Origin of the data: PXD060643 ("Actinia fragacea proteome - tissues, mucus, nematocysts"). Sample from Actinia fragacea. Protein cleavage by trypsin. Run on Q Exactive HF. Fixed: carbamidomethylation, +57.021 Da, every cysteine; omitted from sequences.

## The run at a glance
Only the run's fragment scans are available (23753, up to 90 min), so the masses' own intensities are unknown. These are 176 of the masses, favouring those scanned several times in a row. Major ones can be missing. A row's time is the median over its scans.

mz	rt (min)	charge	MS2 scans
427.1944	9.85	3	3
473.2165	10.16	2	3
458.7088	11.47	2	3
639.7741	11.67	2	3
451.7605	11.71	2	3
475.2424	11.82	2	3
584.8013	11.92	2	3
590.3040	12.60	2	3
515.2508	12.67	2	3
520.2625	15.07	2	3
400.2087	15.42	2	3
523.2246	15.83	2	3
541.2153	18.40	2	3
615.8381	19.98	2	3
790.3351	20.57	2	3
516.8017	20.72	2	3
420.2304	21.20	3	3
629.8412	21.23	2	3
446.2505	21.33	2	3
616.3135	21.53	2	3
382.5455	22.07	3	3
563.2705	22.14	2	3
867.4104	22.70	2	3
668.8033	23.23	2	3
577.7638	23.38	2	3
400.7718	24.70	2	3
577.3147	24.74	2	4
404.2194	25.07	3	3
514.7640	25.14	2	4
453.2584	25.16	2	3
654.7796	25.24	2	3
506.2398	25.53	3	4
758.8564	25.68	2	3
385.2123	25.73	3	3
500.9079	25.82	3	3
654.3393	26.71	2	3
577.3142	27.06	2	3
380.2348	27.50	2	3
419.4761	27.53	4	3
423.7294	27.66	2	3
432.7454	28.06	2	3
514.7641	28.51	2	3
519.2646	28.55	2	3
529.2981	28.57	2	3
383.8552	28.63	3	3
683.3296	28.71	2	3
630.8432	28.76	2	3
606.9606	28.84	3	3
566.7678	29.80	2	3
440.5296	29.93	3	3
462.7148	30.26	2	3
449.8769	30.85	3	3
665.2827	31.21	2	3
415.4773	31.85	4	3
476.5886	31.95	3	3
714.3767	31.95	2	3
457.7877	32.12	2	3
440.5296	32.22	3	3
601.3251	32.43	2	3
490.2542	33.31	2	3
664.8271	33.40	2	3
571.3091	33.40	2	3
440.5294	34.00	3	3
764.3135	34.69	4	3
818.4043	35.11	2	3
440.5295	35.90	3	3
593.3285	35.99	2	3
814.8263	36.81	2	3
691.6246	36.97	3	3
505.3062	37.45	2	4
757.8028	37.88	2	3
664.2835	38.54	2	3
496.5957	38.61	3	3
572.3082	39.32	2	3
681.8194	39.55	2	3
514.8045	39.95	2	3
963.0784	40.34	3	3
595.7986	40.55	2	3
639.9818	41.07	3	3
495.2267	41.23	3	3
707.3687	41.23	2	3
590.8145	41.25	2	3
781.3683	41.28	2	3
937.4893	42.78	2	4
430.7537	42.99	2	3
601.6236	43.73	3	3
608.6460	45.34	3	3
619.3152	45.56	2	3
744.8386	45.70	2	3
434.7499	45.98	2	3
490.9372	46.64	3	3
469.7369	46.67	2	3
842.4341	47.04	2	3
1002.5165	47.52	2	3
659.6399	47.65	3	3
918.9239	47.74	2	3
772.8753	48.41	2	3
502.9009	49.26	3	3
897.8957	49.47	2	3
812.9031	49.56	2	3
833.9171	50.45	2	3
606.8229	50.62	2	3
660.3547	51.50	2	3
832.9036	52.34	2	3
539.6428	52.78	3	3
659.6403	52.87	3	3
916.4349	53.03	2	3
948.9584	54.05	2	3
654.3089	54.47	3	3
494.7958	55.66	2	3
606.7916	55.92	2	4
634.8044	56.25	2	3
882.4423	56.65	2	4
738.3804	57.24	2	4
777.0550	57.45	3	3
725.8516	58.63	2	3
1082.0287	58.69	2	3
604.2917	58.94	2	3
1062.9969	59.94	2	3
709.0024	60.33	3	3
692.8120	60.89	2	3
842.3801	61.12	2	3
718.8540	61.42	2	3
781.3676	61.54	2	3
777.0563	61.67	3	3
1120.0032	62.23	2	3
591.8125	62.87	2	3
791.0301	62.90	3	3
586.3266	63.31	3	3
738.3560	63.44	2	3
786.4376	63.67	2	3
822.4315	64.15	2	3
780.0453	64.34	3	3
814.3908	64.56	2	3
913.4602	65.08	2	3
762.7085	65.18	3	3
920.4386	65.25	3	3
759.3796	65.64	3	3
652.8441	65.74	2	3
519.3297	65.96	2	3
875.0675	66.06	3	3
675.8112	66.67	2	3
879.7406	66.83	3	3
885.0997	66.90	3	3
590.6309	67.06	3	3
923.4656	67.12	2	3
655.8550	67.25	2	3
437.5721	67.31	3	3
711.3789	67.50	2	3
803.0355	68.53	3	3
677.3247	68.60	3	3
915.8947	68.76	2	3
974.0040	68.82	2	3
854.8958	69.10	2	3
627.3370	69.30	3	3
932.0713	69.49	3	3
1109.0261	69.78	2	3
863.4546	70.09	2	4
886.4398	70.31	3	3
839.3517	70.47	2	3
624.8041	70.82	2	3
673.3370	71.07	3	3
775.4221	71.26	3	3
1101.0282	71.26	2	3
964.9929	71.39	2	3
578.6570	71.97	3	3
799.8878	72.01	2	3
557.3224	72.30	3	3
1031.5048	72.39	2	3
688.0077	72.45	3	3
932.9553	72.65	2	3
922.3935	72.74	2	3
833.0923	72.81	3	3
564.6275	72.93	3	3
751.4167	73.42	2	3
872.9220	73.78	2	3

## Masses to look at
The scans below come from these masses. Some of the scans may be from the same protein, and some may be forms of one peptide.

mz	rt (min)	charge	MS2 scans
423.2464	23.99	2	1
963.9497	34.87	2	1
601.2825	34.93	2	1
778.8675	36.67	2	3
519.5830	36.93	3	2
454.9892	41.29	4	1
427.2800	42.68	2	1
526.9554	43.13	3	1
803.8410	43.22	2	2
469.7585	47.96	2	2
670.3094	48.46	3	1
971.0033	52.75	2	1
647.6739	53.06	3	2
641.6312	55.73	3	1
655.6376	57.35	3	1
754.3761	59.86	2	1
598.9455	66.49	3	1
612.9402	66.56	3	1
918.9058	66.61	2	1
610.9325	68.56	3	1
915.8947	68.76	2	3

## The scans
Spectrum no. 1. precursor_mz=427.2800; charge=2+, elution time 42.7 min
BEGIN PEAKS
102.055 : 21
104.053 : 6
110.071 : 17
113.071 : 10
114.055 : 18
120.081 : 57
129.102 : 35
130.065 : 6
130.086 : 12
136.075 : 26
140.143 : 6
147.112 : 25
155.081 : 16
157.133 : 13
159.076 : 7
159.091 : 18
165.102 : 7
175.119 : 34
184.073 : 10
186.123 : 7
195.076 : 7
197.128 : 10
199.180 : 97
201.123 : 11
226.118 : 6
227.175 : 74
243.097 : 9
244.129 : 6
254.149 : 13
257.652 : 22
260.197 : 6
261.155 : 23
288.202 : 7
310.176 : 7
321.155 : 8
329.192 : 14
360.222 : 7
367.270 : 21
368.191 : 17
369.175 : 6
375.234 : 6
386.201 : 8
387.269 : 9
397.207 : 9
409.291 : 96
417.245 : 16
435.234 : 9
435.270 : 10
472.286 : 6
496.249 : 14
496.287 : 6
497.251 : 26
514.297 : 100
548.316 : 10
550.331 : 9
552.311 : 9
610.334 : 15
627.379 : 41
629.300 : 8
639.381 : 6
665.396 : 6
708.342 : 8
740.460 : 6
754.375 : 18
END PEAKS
Sequence: LLLPGVNK
Conf.: 99%
Alternative assignments: none close
Peak annotations:
129.102 y1-H2O
130.086 y1-NH3
147.112 y1
199.180 a2
227.175 b2
244.129 y2-NH3
254.149 internal-PGV
257.652 y5++
261.155 y2
360.222 y3
368.191 internal-PGVN
417.245 y4
514.297 y5
627.379 y6
740.460 y7

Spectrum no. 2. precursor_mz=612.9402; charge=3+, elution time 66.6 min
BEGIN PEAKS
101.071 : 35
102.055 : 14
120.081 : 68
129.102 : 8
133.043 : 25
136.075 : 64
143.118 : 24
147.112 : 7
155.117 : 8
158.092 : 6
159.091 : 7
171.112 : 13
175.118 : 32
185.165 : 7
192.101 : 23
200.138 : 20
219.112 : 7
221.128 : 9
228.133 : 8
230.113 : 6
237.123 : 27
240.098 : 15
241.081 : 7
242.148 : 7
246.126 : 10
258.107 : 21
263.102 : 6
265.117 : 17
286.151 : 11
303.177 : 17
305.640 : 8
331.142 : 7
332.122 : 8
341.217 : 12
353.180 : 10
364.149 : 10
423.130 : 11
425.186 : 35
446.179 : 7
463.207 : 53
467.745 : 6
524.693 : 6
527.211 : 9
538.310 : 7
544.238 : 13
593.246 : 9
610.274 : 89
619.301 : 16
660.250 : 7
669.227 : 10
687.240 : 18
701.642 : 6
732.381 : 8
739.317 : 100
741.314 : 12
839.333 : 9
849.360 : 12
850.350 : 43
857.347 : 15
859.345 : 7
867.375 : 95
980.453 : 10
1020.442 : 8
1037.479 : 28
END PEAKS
Sequence: YTFDCIGIQEFCQR
Conf.: 99%
Alternative assignments: none close
Peak annotations:
101.071 Q immonium
102.055 E immonium
120.081 F immonium
133.043 C(cam) immonium
136.075 Y immonium
143.118 internal-IG-CO
158.092 y1-NH3
171.112 internal-IG
175.118 y1
230.113 internal-QE-CO
237.123 a2
240.098 internal-QE-H2O
242.148 internal-IQ
258.107 internal-QE
263.102 internal-FD
265.117 b2
286.151 y2-NH3
303.177 y2
305.640 y4++
331.142 internal-CIG
364.149 internal-TFD
423.130 internal-FDC
425.186 y6-H2O++
446.179 y3-NH3
463.207 y3
527.211 b4
593.246 y4-NH3
610.274 y4
669.227 b5-H2O
687.240 b5
739.317 y5
839.333 b7-H2O
849.360 y6-H2O
850.350 y6-NH3
857.347 b7
867.375 y6
980.453 y7
1037.479 y8

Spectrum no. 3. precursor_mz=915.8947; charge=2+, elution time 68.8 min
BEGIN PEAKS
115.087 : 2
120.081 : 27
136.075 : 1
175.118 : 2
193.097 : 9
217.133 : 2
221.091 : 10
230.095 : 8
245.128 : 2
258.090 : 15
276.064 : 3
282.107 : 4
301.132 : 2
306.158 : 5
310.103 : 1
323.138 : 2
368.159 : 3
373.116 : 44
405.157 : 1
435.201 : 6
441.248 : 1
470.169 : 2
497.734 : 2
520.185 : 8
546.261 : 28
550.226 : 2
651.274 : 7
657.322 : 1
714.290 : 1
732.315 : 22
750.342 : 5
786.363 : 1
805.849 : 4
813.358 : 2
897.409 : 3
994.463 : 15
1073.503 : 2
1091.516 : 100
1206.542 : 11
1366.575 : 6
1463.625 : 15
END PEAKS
Sequence: GYFPCDPPFVTDEMR
Conf.: 99%
Alternative assignments: none close
Peak annotations:
120.081 F immonium
136.075 Y immonium
175.118 y1
193.097 a2
217.133 internal-FP-CO
221.091 b2
230.095 internal-PC-CO
245.128 internal-FP
258.090 internal-PC
276.064 internal-CD
306.158 y2
368.159 b3
373.116 internal-PCD
405.157 internal-FPC
435.201 y3
441.248 internal-PPFV
470.169 internal-PCDP
497.734 y8++
520.185 internal-FPCD
546.261 y9++
550.226 y4
651.274 y5
657.322 internal-PPFVTD
714.290 internal-PCDPPF
732.315 y12++
750.342 y6
805.849 y13++
897.409 y7
994.463 y8
1073.503 y9-H2O
1091.516 y9
1206.542 y10
1366.575 y11
1463.625 y12

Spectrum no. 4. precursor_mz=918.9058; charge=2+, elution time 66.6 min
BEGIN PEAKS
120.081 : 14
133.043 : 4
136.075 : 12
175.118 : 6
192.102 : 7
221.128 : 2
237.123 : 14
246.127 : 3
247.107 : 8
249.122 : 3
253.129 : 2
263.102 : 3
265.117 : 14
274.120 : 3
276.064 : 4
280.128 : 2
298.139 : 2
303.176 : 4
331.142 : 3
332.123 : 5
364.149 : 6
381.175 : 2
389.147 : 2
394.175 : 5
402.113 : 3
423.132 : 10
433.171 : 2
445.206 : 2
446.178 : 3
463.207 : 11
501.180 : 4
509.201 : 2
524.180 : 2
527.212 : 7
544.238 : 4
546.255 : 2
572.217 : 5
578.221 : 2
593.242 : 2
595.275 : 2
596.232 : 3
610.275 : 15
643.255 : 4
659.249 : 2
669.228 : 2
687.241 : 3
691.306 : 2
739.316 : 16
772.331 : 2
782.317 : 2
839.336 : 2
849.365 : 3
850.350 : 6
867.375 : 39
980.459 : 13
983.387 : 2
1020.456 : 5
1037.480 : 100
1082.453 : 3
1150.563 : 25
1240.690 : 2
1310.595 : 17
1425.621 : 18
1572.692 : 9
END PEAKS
The same neutral mass as scan 2, in a different charge state and at about the same time. Shared peaks include that scan's y1, y2, y3, y4, y5, y6, y7 and y8.
Sequence: YTFDCIGIQEFCQR
Conf.: 99%
Alternative assignments: none close
Peak annotations:
120.081 F immonium
133.043 C(cam) immonium
136.075 Y immonium
175.118 y1
221.128 internal-TF-CO
237.123 a2
246.127 internal-CI-CO
247.107 b2-H2O
249.122 internal-TF
263.102 internal-FD
265.117 b2
274.120 internal-CI
276.064 internal-DC
303.176 y2
331.142 internal-CIG
364.149 internal-TFD
389.147 internal-DCI
394.175 b3-H2O
423.132 internal-FDC
446.178 y3-NH3
463.207 y3
509.201 b4-H2O
524.180 internal-TFDC
527.212 b4
593.242 y4-NH3
610.275 y4
659.249 a5
669.228 b5-H2O
687.241 b5
739.316 y5
782.317 b6-H2O
839.336 b7-H2O
849.365 y6-H2O
850.350 y6-NH3
867.375 y6
980.459 y7
1020.456 y8-NH3
1037.480 y8
1150.563 y9
1310.595 y10
1425.621 y11
1572.692 y12

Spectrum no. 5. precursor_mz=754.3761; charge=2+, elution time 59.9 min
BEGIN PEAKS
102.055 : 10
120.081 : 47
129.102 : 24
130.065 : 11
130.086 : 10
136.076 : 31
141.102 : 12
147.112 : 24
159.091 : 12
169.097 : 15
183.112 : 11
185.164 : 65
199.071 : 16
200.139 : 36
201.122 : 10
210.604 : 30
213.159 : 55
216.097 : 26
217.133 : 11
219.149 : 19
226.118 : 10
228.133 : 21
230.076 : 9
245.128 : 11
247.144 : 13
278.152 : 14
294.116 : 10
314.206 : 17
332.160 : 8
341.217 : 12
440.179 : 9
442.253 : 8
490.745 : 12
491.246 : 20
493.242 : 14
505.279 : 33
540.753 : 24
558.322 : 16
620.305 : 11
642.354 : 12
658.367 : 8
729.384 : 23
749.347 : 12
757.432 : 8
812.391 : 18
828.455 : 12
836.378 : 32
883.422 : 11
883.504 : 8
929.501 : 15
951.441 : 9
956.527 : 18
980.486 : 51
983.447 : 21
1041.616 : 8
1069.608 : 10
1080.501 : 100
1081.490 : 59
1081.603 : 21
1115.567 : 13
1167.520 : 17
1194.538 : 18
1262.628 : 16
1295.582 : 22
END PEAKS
Sequence: LVTNPFSEDGGLMK
Conf.: 99%
Alternative assignments: none close
Peak annotations:
102.055 E immonium
120.081 F immonium
129.102 y1-H2O
130.086 y1-NH3
147.112 y1
185.164 a2
213.159 b2
228.133 internal-GGL
230.076 internal-DGG
278.152 y2
314.206 b3
332.160 internal-PFS
505.279 y5
540.753 y10++
620.305 y6
749.347 y7
836.378 y8
983.447 y9
1080.501 y10
1194.538 y11
1295.582 y12

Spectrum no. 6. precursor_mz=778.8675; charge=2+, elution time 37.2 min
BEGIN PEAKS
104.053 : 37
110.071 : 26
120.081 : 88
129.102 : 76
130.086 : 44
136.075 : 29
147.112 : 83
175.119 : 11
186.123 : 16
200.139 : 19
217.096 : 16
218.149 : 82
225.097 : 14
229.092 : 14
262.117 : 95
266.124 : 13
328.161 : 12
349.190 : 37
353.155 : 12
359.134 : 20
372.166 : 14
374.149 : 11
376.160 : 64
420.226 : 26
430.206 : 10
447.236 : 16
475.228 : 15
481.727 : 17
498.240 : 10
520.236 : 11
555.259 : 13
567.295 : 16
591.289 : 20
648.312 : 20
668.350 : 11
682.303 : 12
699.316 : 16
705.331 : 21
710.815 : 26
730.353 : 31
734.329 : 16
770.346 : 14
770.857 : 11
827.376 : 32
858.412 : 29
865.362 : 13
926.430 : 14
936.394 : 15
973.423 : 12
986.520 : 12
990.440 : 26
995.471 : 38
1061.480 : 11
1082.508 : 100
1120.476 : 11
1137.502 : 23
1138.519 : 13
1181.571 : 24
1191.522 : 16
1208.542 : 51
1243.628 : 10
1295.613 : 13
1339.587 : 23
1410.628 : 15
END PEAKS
Sequence: FNNVSHQYFAMAK
Conf.: 99%
Alternative assignments: none close
Peak annotations:
104.053 M immonium
110.071 H immonium
120.081 F immonium
129.102 y1-H2O
130.086 y1-NH3
136.075 Y immonium
147.112 y1
200.139 y2-H2O
218.149 y2
225.097 internal-SH
229.092 internal-NN
262.117 b2
266.124 internal-HQ
328.161 internal-NNV
349.190 y3
353.155 internal-SHQ
359.134 b3-NH3
376.160 b3
420.226 y4
447.236 a4
475.228 b4
498.240 y8++
567.295 y5
591.289 y10++
648.312 y11++
699.316 b6
705.331 y12++
730.353 y6
770.346 parent-NH3++
827.376 b7
858.412 y7
990.440 b8
995.471 y8
1082.508 y9
1120.476 b9-NH3
1137.502 b9
1181.571 y10
1191.522 b10-NH3
1208.542 b10
1295.613 y11
1339.587 b11
1410.628 b12

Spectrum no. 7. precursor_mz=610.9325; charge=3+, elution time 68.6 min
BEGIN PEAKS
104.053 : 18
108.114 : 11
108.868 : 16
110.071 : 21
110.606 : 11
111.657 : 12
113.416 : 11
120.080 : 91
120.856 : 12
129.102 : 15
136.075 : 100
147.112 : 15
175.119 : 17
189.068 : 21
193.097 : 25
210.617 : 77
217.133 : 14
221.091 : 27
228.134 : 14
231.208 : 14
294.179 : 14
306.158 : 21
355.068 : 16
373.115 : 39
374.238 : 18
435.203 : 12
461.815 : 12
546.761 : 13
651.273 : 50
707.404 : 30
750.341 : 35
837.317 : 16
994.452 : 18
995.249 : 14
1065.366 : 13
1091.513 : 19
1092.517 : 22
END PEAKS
Same neutral mass as scan 3, at another charge and at about the same time. The peaks in common include scan 3's b2, y1, y2, y3, y5, y6, y8 and y9.
Sequence: GYFPCDPPFVTDEMR
Conf.: 99%
Alternative assignments: none close
Peak annotations:
104.053 M immonium
120.080 F immonium
136.075 Y immonium
175.119 y1
193.097 a2
221.091 b2
306.158 y2
373.115 internal-PCD
435.203 y3
651.273 y5
750.341 y6
837.317 b7
994.452 y8
1091.513 y9
1092.517 y9 isotope

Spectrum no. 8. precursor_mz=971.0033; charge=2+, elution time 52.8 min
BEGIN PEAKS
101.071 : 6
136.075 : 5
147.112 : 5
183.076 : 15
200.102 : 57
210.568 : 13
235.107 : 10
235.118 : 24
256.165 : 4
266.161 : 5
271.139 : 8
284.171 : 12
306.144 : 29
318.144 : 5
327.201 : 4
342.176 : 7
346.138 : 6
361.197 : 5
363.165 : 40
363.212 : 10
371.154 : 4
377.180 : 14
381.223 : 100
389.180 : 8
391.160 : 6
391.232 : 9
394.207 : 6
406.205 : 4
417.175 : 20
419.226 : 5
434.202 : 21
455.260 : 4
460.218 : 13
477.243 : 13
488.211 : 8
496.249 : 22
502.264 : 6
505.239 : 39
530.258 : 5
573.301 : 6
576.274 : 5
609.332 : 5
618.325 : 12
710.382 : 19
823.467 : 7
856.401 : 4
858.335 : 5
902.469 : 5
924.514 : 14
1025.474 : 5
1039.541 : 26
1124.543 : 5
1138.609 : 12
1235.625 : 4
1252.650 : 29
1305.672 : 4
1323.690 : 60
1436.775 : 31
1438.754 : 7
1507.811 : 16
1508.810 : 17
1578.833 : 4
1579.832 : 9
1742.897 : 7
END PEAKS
Sequence: AQYAAIANVDTITIDPHK
Conf.: 99%
Alternative assignments: none close
Peak annotations:
101.071 Q immonium
136.075 Y immonium
147.112 y1
183.076 b2-NH3
200.102 b2
235.107 internal-YA
235.118 internal-PH
256.165 internal-AAI
266.161 y2-H2O
284.171 y2
306.144 internal-YAA
327.201 internal-AAIA
346.138 b3-NH3
363.165 b3
363.212 y3-H2O
381.223 y3
406.205 a4
417.175 b4-NH3
419.226 internal-YAAI
434.202 b4
477.243 a5
488.211 b5-NH3
496.249 y4
505.239 b5
609.332 y5
618.325 b6
710.382 y6
823.467 y7
902.469 b9
924.514 y8
1039.541 y9
1138.609 y10
1235.625 y11-NH3
1252.650 y11
1305.672 y12-H2O
1323.690 y12
1436.775 y13
1507.811 y14
1508.810 y14 isotope
1578.833 y15

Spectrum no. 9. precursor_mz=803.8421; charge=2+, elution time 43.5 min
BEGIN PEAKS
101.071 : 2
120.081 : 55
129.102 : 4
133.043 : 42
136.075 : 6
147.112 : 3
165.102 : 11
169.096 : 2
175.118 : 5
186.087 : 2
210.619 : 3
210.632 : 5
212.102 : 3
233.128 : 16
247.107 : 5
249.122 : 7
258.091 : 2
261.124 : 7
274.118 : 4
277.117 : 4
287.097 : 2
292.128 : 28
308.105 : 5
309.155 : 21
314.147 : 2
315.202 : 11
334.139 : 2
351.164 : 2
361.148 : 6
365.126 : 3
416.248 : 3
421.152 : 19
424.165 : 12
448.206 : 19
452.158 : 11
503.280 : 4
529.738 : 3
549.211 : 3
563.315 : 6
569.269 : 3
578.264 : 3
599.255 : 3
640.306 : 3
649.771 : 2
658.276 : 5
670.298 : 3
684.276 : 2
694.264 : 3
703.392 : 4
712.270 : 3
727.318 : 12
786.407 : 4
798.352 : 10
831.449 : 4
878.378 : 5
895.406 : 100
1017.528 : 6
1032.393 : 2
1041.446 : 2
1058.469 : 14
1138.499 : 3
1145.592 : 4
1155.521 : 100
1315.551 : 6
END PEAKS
Sequence: SGFCPYPAGATCYR
Conf.: 99%
Alternative assignments: none close
Peak annotations:
120.081 F immonium
133.043 C(cam) immonium
136.075 Y immonium
169.096 internal-PA
175.118 y1
233.128 internal-PY-CO
258.091 internal-CP
261.124 internal-PY
274.118 b3-H2O
292.128 b3
308.105 internal-FC
365.126 internal-GFC
421.152 internal-CPY
424.165 a4
448.206 y8++
452.158 b4
529.738 y9++
549.211 b5
578.264 y10++
599.255 y4
649.771 y11-NH3++
658.276 y11++
670.298 y5
684.276 a6
694.264 b6-H2O
712.270 b6
727.318 y6
798.352 y7
878.378 y8-NH3
895.406 y8
1041.446 y9-NH3
1058.469 y9
1138.499 y10-NH3
1155.521 y10
1315.551 y11

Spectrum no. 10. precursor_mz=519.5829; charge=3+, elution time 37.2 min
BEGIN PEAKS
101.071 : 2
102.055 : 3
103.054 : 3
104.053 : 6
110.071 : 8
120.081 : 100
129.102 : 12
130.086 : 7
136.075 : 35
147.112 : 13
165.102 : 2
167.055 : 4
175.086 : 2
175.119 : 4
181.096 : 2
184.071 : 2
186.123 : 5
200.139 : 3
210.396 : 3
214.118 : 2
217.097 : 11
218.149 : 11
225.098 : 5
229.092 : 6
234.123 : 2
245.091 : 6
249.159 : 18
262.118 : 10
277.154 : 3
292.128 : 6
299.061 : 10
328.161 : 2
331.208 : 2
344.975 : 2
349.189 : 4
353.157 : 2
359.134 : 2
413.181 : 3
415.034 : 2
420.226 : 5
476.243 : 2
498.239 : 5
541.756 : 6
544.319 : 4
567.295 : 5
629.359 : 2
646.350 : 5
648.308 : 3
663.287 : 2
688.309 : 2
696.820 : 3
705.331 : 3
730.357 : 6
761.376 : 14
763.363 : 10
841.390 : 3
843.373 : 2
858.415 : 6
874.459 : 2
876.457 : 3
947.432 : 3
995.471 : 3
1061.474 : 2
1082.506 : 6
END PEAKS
The same neutral mass as scan 6, at another charge and at about the same time. Recurring here: that scan's y5, y6, y7, y8, y8++, y9, y11++ and y12++.
Sequence: FNNVSHQYFAMAK
Conf.: 99%
Alternative assignments: none close
Peak annotations:
101.071 Q immonium
104.053 M immonium
110.071 H immonium
120.081 F immonium
129.102 y1-H2O
130.086 y1-NH3
136.075 Y immonium
147.112 y1
186.123 internal-NV-CO
200.139 y2-H2O
214.118 internal-NV
218.149 y2
225.098 internal-SH
229.092 internal-NN
234.123 a2
245.091 b2-NH3
262.118 b2
292.128 internal-QY
328.161 internal-NNV
349.189 y3
353.157 internal-SHQ
359.134 b3-NH3
420.226 y4
498.239 y8++
541.756 y9++
567.295 y5
648.308 y11++
705.331 y12++
730.357 y6
841.390 y7-NH3
858.415 y7
995.471 y8
1082.506 y9

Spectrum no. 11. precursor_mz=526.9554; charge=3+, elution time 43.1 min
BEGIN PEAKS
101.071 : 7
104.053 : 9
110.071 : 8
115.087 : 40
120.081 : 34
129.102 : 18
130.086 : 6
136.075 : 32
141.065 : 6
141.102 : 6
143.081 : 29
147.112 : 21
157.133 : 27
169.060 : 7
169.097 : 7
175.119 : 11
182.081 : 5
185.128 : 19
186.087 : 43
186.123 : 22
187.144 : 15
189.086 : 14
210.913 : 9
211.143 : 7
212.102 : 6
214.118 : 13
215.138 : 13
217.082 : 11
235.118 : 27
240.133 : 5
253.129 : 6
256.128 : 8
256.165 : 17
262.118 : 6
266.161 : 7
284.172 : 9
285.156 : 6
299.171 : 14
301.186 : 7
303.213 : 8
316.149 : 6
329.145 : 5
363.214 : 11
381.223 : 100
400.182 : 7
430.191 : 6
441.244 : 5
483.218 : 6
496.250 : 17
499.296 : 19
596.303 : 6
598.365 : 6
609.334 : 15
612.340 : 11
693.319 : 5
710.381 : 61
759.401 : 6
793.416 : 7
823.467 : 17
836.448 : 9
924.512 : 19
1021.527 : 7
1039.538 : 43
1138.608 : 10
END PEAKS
Compared with scan 8, this peptide measures about 362.15 Da lighter. Recurring here: scan 8's y3, y4, y5, y6, y7, y8, y9 and y10.
Sequence: AAIANVDTITIDPHK
Conf.: 99%
Alternative assignments: none close
Peak annotations:
110.071 H immonium
115.087 a2
129.102 y1-H2O
130.086 y1-NH3
143.081 b2
147.112 y1
157.133 internal-AI-CO
185.128 internal-AI
186.087 internal-AN
186.123 internal-NV-CO
187.144 internal-TI-CO
189.086 internal-DT-CO
214.118 internal-NV
215.138 internal-TI
217.082 internal-DT
235.118 internal-PH
256.165 b3
266.161 y2-H2O
284.172 y2
285.156 internal-ANV
299.171 internal-IAN
316.149 internal-VDT
329.145 internal-NVD
363.214 y3-H2O
381.223 y3
400.182 internal-ANVD
430.191 internal-NVDT
441.244 b5
496.250 y4
609.334 y5
710.381 y6
823.467 y7
924.512 y8
1021.527 y9-H2O
1039.538 y9
1138.608 y10

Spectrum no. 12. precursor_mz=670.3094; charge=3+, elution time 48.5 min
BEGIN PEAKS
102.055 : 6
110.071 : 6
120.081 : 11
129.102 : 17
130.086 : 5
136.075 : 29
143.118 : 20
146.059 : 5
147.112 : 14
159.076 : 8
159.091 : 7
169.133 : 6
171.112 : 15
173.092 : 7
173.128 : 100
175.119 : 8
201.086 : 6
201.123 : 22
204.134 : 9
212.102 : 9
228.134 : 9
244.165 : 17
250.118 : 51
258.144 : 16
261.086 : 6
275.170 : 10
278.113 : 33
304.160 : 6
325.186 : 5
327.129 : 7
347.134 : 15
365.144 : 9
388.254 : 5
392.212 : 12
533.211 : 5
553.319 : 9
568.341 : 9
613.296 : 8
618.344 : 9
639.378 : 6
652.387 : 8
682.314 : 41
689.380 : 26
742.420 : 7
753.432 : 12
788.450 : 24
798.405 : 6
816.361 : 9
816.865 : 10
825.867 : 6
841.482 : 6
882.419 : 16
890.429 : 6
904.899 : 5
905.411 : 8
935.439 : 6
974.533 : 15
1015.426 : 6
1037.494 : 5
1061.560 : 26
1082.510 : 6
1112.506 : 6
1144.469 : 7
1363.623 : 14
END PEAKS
Sequence: SIGTATDPNDFHDFVSTGK
Conf.: 99%
Alternative assignments: none close
Peak annotations:
110.071 H immonium
120.081 F immonium
129.102 y1-H2O
130.086 y1-NH3
147.112 y1
173.128 a2
201.123 b2
204.134 y2
258.144 b3
327.129 internal-DPN
392.212 y4
682.314 y12++
816.865 y15-H2O++
825.867 y15++
890.429 y8
904.899 y17++
1037.494 y9
1363.623 y12

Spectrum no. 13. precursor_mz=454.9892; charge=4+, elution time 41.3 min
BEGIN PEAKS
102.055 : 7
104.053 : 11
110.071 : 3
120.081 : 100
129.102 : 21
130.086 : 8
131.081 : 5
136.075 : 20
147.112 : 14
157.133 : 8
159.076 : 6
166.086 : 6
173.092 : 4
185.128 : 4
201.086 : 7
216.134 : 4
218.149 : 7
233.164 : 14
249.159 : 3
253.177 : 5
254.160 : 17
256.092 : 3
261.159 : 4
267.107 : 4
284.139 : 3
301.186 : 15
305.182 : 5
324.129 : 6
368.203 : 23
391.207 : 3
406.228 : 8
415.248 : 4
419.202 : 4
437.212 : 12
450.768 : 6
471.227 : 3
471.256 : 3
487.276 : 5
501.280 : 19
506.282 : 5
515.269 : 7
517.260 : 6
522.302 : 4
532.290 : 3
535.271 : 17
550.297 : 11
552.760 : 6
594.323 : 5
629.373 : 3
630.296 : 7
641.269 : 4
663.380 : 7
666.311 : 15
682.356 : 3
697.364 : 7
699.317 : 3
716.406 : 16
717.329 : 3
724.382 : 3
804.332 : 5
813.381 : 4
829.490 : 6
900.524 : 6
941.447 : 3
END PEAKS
Sequence: RPNFDSAEALSKPWAK
Conf.: 99%
Alternative assignments: none close
Peak annotations:
102.055 E immonium
120.081 F immonium
129.102 y1-H2O
130.086 y1-NH3
131.081 internal-SA-CO
147.112 y1
157.133 internal-AL-CO
159.076 internal-SA
173.092 internal-AE-CO
185.128 internal-AL
201.086 internal-AE
216.134 internal-SK
218.149 y2
254.160 b2
284.139 internal-PW
368.203 b3
415.248 y7++
450.768 y8++
487.276 a4
501.280 y4
506.282 y9-H2O++
515.269 b4
594.323 y11++
629.373 y5
630.296 b5
699.317 b6-H2O
716.406 y6
717.329 b6
829.490 y7
900.524 y8

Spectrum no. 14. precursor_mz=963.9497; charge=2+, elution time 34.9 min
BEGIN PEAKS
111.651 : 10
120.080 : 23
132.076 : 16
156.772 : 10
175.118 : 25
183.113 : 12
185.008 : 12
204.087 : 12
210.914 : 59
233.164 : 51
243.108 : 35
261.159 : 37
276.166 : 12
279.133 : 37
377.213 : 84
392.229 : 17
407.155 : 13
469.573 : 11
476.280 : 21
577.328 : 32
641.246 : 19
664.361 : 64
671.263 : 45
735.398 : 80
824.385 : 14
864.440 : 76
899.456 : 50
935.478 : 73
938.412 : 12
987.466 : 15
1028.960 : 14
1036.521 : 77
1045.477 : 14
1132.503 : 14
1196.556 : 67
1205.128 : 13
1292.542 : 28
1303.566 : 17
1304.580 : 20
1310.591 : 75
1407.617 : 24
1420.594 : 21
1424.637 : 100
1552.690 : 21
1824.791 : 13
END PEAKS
Sequence: LFNQNNCTAEASTVTTR
Conf.: 99%
Alternative assignments: none close
Peak annotations:
120.080 F immonium
175.118 y1
233.164 a2
243.108 internal-NQ
261.159 b2
276.166 y2
377.213 y3
476.280 y4
577.328 y5
664.361 y6
735.398 y7
864.440 y8
935.478 y9
1036.521 y10
1196.556 y11
1310.591 y12
1407.617 y13-NH3
1424.637 y13
1552.690 y14

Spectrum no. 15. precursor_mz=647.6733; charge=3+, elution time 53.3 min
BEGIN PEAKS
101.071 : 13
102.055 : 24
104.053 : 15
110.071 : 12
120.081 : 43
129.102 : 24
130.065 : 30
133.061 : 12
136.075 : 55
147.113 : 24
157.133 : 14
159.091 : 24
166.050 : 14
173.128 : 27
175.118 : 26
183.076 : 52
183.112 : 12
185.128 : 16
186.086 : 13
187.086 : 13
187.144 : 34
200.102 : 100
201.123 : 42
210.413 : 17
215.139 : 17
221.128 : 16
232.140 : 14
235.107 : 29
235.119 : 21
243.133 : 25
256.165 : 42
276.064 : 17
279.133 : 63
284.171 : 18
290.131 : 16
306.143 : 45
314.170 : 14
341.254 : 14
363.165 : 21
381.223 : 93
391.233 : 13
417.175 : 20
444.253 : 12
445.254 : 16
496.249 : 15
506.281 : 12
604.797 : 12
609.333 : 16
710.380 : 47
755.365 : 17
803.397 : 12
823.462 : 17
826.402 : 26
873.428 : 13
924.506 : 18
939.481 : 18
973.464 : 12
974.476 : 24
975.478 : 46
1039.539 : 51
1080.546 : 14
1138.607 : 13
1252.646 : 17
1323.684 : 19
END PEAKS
The same neutral mass as scan 8, at another charge. Recurring here: scan 8's y5, y6, y7, y8, y9, y10, y11 and y12.
Sequence: AQYAAIANVDTITIDPHK
Conf.: 99%
Alternative assignments: none close
Peak annotations:
101.071 Q immonium
110.071 H immonium
129.102 y1-H2O
136.075 Y immonium
147.113 y1
183.076 b2-NH3
200.102 b2
256.165 internal-AAI
284.171 y2
306.143 internal-YAA
363.165 b3
381.223 y3
417.175 b4-NH3
496.249 y4
609.333 y5
710.380 y6
803.397 b8
823.462 y7
924.506 y8
1039.539 y9
1138.607 y10
1252.646 y11
1323.684 y12

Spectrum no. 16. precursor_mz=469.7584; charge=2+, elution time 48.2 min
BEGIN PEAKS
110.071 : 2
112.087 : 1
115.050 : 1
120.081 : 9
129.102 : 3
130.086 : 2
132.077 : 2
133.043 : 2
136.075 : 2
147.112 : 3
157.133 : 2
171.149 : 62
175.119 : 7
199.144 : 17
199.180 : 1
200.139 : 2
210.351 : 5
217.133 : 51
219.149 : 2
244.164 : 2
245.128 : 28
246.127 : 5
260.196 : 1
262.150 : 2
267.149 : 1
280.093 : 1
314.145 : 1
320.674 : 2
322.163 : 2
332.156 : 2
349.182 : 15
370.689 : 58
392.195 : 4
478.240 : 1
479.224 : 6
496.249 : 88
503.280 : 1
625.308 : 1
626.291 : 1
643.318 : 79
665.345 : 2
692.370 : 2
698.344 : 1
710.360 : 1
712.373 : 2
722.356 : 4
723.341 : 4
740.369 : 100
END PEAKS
Sequence: VVPFFSSR
Conf.: 99%
Alternative assignments: none close
Peak annotations:
112.087 R-NH3 immonium
120.081 F immonium
171.149 a2
175.119 y1
199.144 b2
217.133 internal-PF-CO
245.128 internal-PF
262.150 y2
322.163 y5++
332.156 y3-NH3
349.182 y3
370.689 y6++
392.195 internal-PFF
478.240 y4-H2O
479.224 y4-NH3
496.249 y4
625.308 y5-H2O
626.291 y5-NH3
643.318 y5
722.356 y6-H2O
723.341 y6-NH3
740.369 y6

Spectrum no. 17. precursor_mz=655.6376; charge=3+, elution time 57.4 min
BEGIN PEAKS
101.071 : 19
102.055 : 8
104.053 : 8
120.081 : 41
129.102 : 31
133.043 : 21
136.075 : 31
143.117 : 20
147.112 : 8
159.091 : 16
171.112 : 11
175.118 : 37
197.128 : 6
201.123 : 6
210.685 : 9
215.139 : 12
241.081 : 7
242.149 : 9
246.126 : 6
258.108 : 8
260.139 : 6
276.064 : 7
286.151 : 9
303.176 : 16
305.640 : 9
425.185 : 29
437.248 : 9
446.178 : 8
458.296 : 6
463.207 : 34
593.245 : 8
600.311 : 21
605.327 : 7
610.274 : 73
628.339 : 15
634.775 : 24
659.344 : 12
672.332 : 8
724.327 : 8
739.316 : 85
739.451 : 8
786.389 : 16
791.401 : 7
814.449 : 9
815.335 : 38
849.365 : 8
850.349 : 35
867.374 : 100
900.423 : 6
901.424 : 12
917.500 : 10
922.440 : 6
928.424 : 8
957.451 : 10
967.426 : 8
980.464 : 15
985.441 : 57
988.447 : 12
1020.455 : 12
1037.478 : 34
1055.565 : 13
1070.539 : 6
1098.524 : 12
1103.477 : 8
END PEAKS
Relative to scan 2, this peptide measures about 128.09 Da heavier. Recurring here: scan 2's y2, y3, y4, y4++, y5, y6, y7 and y8. Shifted by that mass: scan 2's b5 to 815.335 (b6 here), b7 to 985.441 (b8 here).
Sequence: KYTFDCIGIQEFCQR
Conf.: 99%
Alternative assignments: none close
Peak annotations:
101.071 Q immonium
102.055 E immonium
120.081 F immonium
133.043 C(cam) immonium
136.075 Y immonium
143.117 internal-IG-CO
171.112 internal-IG
175.118 y1
242.149 internal-IQ
258.108 internal-QE
276.064 internal-DC
286.151 y2-NH3
303.176 y2
305.640 y4++
425.185 y6-H2O++
446.178 y3-NH3
463.207 y3
593.245 y4-NH3
610.274 y4
739.316 y5
815.335 b6
849.365 y6-H2O
850.349 y6-NH3
867.374 y6
900.423 a7
928.424 b7
957.451 a8
967.426 b8-H2O
980.464 y7
985.441 b8
1020.455 y8-NH3
1037.478 y8
1098.524 b9

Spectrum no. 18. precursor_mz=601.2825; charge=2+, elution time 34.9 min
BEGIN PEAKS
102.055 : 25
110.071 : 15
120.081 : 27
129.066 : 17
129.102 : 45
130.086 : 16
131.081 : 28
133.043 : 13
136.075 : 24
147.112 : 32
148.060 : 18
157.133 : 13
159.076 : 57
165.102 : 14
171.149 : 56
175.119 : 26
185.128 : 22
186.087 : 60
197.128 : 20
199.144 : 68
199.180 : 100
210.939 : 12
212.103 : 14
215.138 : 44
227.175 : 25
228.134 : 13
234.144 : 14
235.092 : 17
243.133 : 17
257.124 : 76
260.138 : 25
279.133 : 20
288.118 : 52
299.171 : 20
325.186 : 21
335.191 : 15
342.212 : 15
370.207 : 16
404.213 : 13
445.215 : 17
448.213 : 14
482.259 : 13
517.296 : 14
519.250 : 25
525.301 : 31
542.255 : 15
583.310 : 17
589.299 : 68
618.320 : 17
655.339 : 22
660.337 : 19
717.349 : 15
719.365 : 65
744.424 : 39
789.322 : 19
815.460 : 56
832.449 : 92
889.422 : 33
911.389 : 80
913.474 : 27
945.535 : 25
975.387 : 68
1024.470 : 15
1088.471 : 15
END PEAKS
Sequence: ILGECM[Oxidation]FTSK
Conf.: 99%
Alternative assignments: none close
Peak annotations:
102.055 E immonium
120.081 F immonium
129.102 y1-H2O
130.086 y1-NH3
133.043 C(cam) immonium
147.112 y1
199.180 a2
227.175 b2
234.144 y2
335.191 y3
482.259 y4
789.322 y6
911.389 y8-CH4SO
975.387 y8
1024.470 y9-CH4SO
1088.471 y9

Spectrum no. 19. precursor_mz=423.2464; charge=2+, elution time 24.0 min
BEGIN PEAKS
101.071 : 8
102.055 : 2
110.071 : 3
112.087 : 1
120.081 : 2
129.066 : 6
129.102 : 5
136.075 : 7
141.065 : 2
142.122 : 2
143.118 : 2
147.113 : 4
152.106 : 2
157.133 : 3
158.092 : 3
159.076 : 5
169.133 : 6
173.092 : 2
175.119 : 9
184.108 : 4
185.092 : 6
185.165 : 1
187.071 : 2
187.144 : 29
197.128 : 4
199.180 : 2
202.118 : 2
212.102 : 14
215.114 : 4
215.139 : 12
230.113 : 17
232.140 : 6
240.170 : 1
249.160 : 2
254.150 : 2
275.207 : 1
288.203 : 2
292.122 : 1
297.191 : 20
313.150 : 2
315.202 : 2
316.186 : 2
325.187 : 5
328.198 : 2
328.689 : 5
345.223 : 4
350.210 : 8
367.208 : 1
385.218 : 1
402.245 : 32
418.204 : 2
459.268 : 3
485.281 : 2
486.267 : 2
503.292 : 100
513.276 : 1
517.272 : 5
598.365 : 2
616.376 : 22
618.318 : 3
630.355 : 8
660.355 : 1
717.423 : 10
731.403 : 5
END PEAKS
Sequence: GATITGIGR
Conf.: 99%
Alternative assignments: none close
Peak annotations:
101.071 a2
112.087 R-NH3 immonium
129.066 b2
141.065 internal-TG-H2O
158.092 y1-NH3
159.076 internal-TG
173.092 internal-AT
175.119 y1
187.144 internal-TI-CO
197.128 internal-TI-H2O
202.118 a3
212.102 b3-H2O
215.114 y2-NH3
215.139 internal-TI
230.113 b3
232.140 y2
316.186 internal-TIT
325.187 b4-H2O
328.198 y3-NH3
345.223 y3
350.210 y7-H2O++
385.218 y4-NH3
402.245 y4
485.281 y5-H2O
486.267 y5-NH3
503.292 y5
598.365 y6-H2O
616.376 y6
717.423 y7

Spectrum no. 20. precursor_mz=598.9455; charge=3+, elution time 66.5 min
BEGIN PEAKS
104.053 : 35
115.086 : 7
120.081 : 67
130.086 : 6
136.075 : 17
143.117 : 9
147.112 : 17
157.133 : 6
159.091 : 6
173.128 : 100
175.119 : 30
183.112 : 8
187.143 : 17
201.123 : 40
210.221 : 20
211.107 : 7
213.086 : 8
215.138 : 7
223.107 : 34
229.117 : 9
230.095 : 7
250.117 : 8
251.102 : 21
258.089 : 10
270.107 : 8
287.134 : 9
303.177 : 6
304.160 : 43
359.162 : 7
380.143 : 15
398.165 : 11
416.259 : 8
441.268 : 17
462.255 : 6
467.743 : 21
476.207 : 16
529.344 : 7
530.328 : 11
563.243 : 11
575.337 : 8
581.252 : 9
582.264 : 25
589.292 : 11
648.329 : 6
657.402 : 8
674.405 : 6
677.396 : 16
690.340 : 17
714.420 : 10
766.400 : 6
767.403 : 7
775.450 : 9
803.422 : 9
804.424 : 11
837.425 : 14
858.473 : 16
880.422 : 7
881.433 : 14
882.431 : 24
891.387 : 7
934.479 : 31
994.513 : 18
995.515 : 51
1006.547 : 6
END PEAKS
Sequence: EVGPDTMMPCFAVNVK
Conf.: 90%
Alternative assignments: none close
Peak annotations:
104.053 M immonium
120.081 F immonium
130.086 y1-NH3
147.112 y1
201.123 a2
211.107 b2-H2O
229.117 b2
270.107 internal-GPD
467.743 y8++
530.328 y5
581.252 b6-H2O
677.396 y6
837.425 y7
934.479 y8

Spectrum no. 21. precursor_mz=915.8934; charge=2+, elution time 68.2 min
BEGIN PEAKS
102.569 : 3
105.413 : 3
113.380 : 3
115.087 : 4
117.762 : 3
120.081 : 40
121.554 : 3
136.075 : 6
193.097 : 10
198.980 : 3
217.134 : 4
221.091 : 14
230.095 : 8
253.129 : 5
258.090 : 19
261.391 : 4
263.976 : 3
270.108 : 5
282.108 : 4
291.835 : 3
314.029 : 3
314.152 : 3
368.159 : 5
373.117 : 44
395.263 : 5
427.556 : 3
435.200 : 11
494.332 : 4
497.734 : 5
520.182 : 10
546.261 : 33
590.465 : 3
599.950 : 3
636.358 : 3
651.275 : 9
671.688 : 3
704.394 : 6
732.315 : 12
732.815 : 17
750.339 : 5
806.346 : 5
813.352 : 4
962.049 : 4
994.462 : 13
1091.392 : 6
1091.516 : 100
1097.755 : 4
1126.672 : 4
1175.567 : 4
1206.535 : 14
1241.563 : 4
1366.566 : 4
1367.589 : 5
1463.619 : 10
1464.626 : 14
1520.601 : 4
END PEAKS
Same precursor as scan 3. The peaks in common include that scan's y8, y8++, y9, y9++, y10, y11, y12 and y12++.
Sequence: GYFPCDPPFVTDEMR
Conf.: 99%
Alternative assignments: none close
Peak annotations:
120.081 F immonium
136.075 Y immonium
193.097 a2
221.091 b2
230.095 internal-PC-CO
258.090 internal-PC
368.159 b3
373.117 internal-PCD
435.200 y3
497.734 y8++
520.182 internal-FPCD
546.261 y9++
651.275 y5
732.315 y12++
732.815 y12++ isotope
750.339 y6
994.462 y8
1091.516 y9
1206.535 y10
1366.566 y11
1463.619 y12
1464.626 y12 isotope

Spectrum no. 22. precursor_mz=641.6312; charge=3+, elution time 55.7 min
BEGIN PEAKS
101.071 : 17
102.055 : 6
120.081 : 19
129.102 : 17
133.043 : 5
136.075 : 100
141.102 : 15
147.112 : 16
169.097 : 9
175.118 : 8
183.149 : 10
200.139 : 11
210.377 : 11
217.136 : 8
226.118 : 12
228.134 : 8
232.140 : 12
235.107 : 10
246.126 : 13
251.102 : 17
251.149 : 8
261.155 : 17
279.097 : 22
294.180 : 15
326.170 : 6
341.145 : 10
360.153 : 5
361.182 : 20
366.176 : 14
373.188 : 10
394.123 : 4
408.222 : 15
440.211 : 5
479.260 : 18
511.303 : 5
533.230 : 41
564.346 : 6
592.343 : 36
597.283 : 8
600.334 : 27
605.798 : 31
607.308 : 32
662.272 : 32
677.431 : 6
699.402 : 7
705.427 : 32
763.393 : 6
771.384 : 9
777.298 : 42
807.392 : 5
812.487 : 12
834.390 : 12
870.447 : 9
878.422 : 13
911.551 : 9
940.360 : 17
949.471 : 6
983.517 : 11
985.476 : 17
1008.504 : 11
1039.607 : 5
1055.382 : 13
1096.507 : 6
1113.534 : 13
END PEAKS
Sequence: LHDLLLYDYDEGDEGR
Conf.: 99%
Alternative assignments: none close
Peak annotations:
102.055 E immonium
136.075 Y immonium
175.118 y1
232.140 y2
251.102 internal-YD-CO
251.149 b2
279.097 internal-YD
361.182 y3
366.176 b3
394.123 internal-DYD
479.260 b4
533.230 y5
564.346 a5
592.343 b5
662.272 y6
677.431 a6
705.427 b6
777.298 y7
940.360 y8
983.517 b8
1055.382 y9
Looks chimeric with: MLQVLVPQVEK, 2+, precursor 642.37. Ions: y1 147.112, b3 373.188, y5 600.334, y6 699.402, y7 812.487, y8 911.551, y9 1039.607

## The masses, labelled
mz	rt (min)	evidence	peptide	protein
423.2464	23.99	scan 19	GATITGIGR	Uncharacterized protein LOC116287357 (A0A6P8H0D8)
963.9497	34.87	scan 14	LFNQNNCTAEASTVTTR	Uncharacterized protein LOC116287357 (A0A6P8H0D8)
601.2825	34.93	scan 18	ILGECM[Oxidation]FTSK	Uncharacterized protein LOC116287357 (A0A6P8H0D8)
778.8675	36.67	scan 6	FNNVSHQYFAMAK	Uncharacterized protein LOC116287357 (A0A6P8H0D8)
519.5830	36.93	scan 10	FNNVSHQYFAMAK	Uncharacterized protein LOC116287357 (A0A6P8H0D8)
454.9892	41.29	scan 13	RPNFDSAEALSKPWAK	Uncharacterized protein LOC116287357 (A0A6P8H0D8)
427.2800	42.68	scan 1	LLLPGVNK	DNA ligase (A0A6P8HI92)
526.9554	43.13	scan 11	AAIANVDTITIDPHK	Uncharacterized protein LOC116287357 (A0A6P8H0D8)
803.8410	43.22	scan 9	SGFCPYPAGATCYR	Uncharacterized protein LOC116287357 (A0A6P8H0D8)
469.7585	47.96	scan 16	VVPFFSSR	Uncharacterized protein LOC116287357 (A0A6P8H0D8)
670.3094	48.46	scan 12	SIGTATDPNDFHDFVSTGK	Uncharacterized protein LOC116287357 (A0A6P8H0D8)
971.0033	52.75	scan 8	AQYAAIANVDTITIDPHK	Uncharacterized protein LOC116287357 (A0A6P8H0D8)
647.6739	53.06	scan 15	AQYAAIANVDTITIDPHK	Uncharacterized protein LOC116287357 (A0A6P8H0D8)
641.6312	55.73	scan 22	LHDLLLYDYDEGDEGR	Uncharacterized protein LOC116287357 (A0A6P8H0D8)
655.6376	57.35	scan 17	KYTFDCIGIQEFCQR	Uncharacterized protein LOC116287357 (A0A6P8H0D8)
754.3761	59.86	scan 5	LVTNPFSEDGGLMK	DNA ligase (A0A6P8HI92)
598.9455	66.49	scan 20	EVGPDTMMPCFAVNVK	Uncharacterized protein LOC116287357 (A0A6P8H0D8)
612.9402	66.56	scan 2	YTFDCIGIQEFCQR	Uncharacterized protein LOC116287357 (A0A6P8H0D8)
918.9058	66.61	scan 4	YTFDCIGIQEFCQR	Uncharacterized protein LOC116287357 (A0A6P8H0D8)
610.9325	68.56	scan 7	GYFPCDPPFVTDEMR	Uncharacterized protein LOC116287357 (A0A6P8H0D8)
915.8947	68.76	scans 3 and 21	GYFPCDPPFVTDEMR	Uncharacterized protein LOC116287357 (A0A6P8H0D8)

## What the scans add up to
- Scans 1 and 5: 2 peptides of DNA ligase (LOC116292411, A0A6P8HI92, Actinia tenebrosa). These scans cover residues 69-82 and 237-244 of its 944 residues.
- Scans 2, 3, 4, 6, 7, 8, 9, 10, 11, 12, 13, 14, 15, 16, 17, 18, 19, 20, 21 and 22: 15 peptides of Uncharacterized protein LOC116287357 (LOC116287357, A0A6P8H0D8, Actinia tenebrosa). These scans cover residues 21-36, 69-83, 109-116, 138-154, 272-286, 308-316, 429-460, 517-526, 587-602, 700-718, 733-745 and 779-794 of its 946 residues.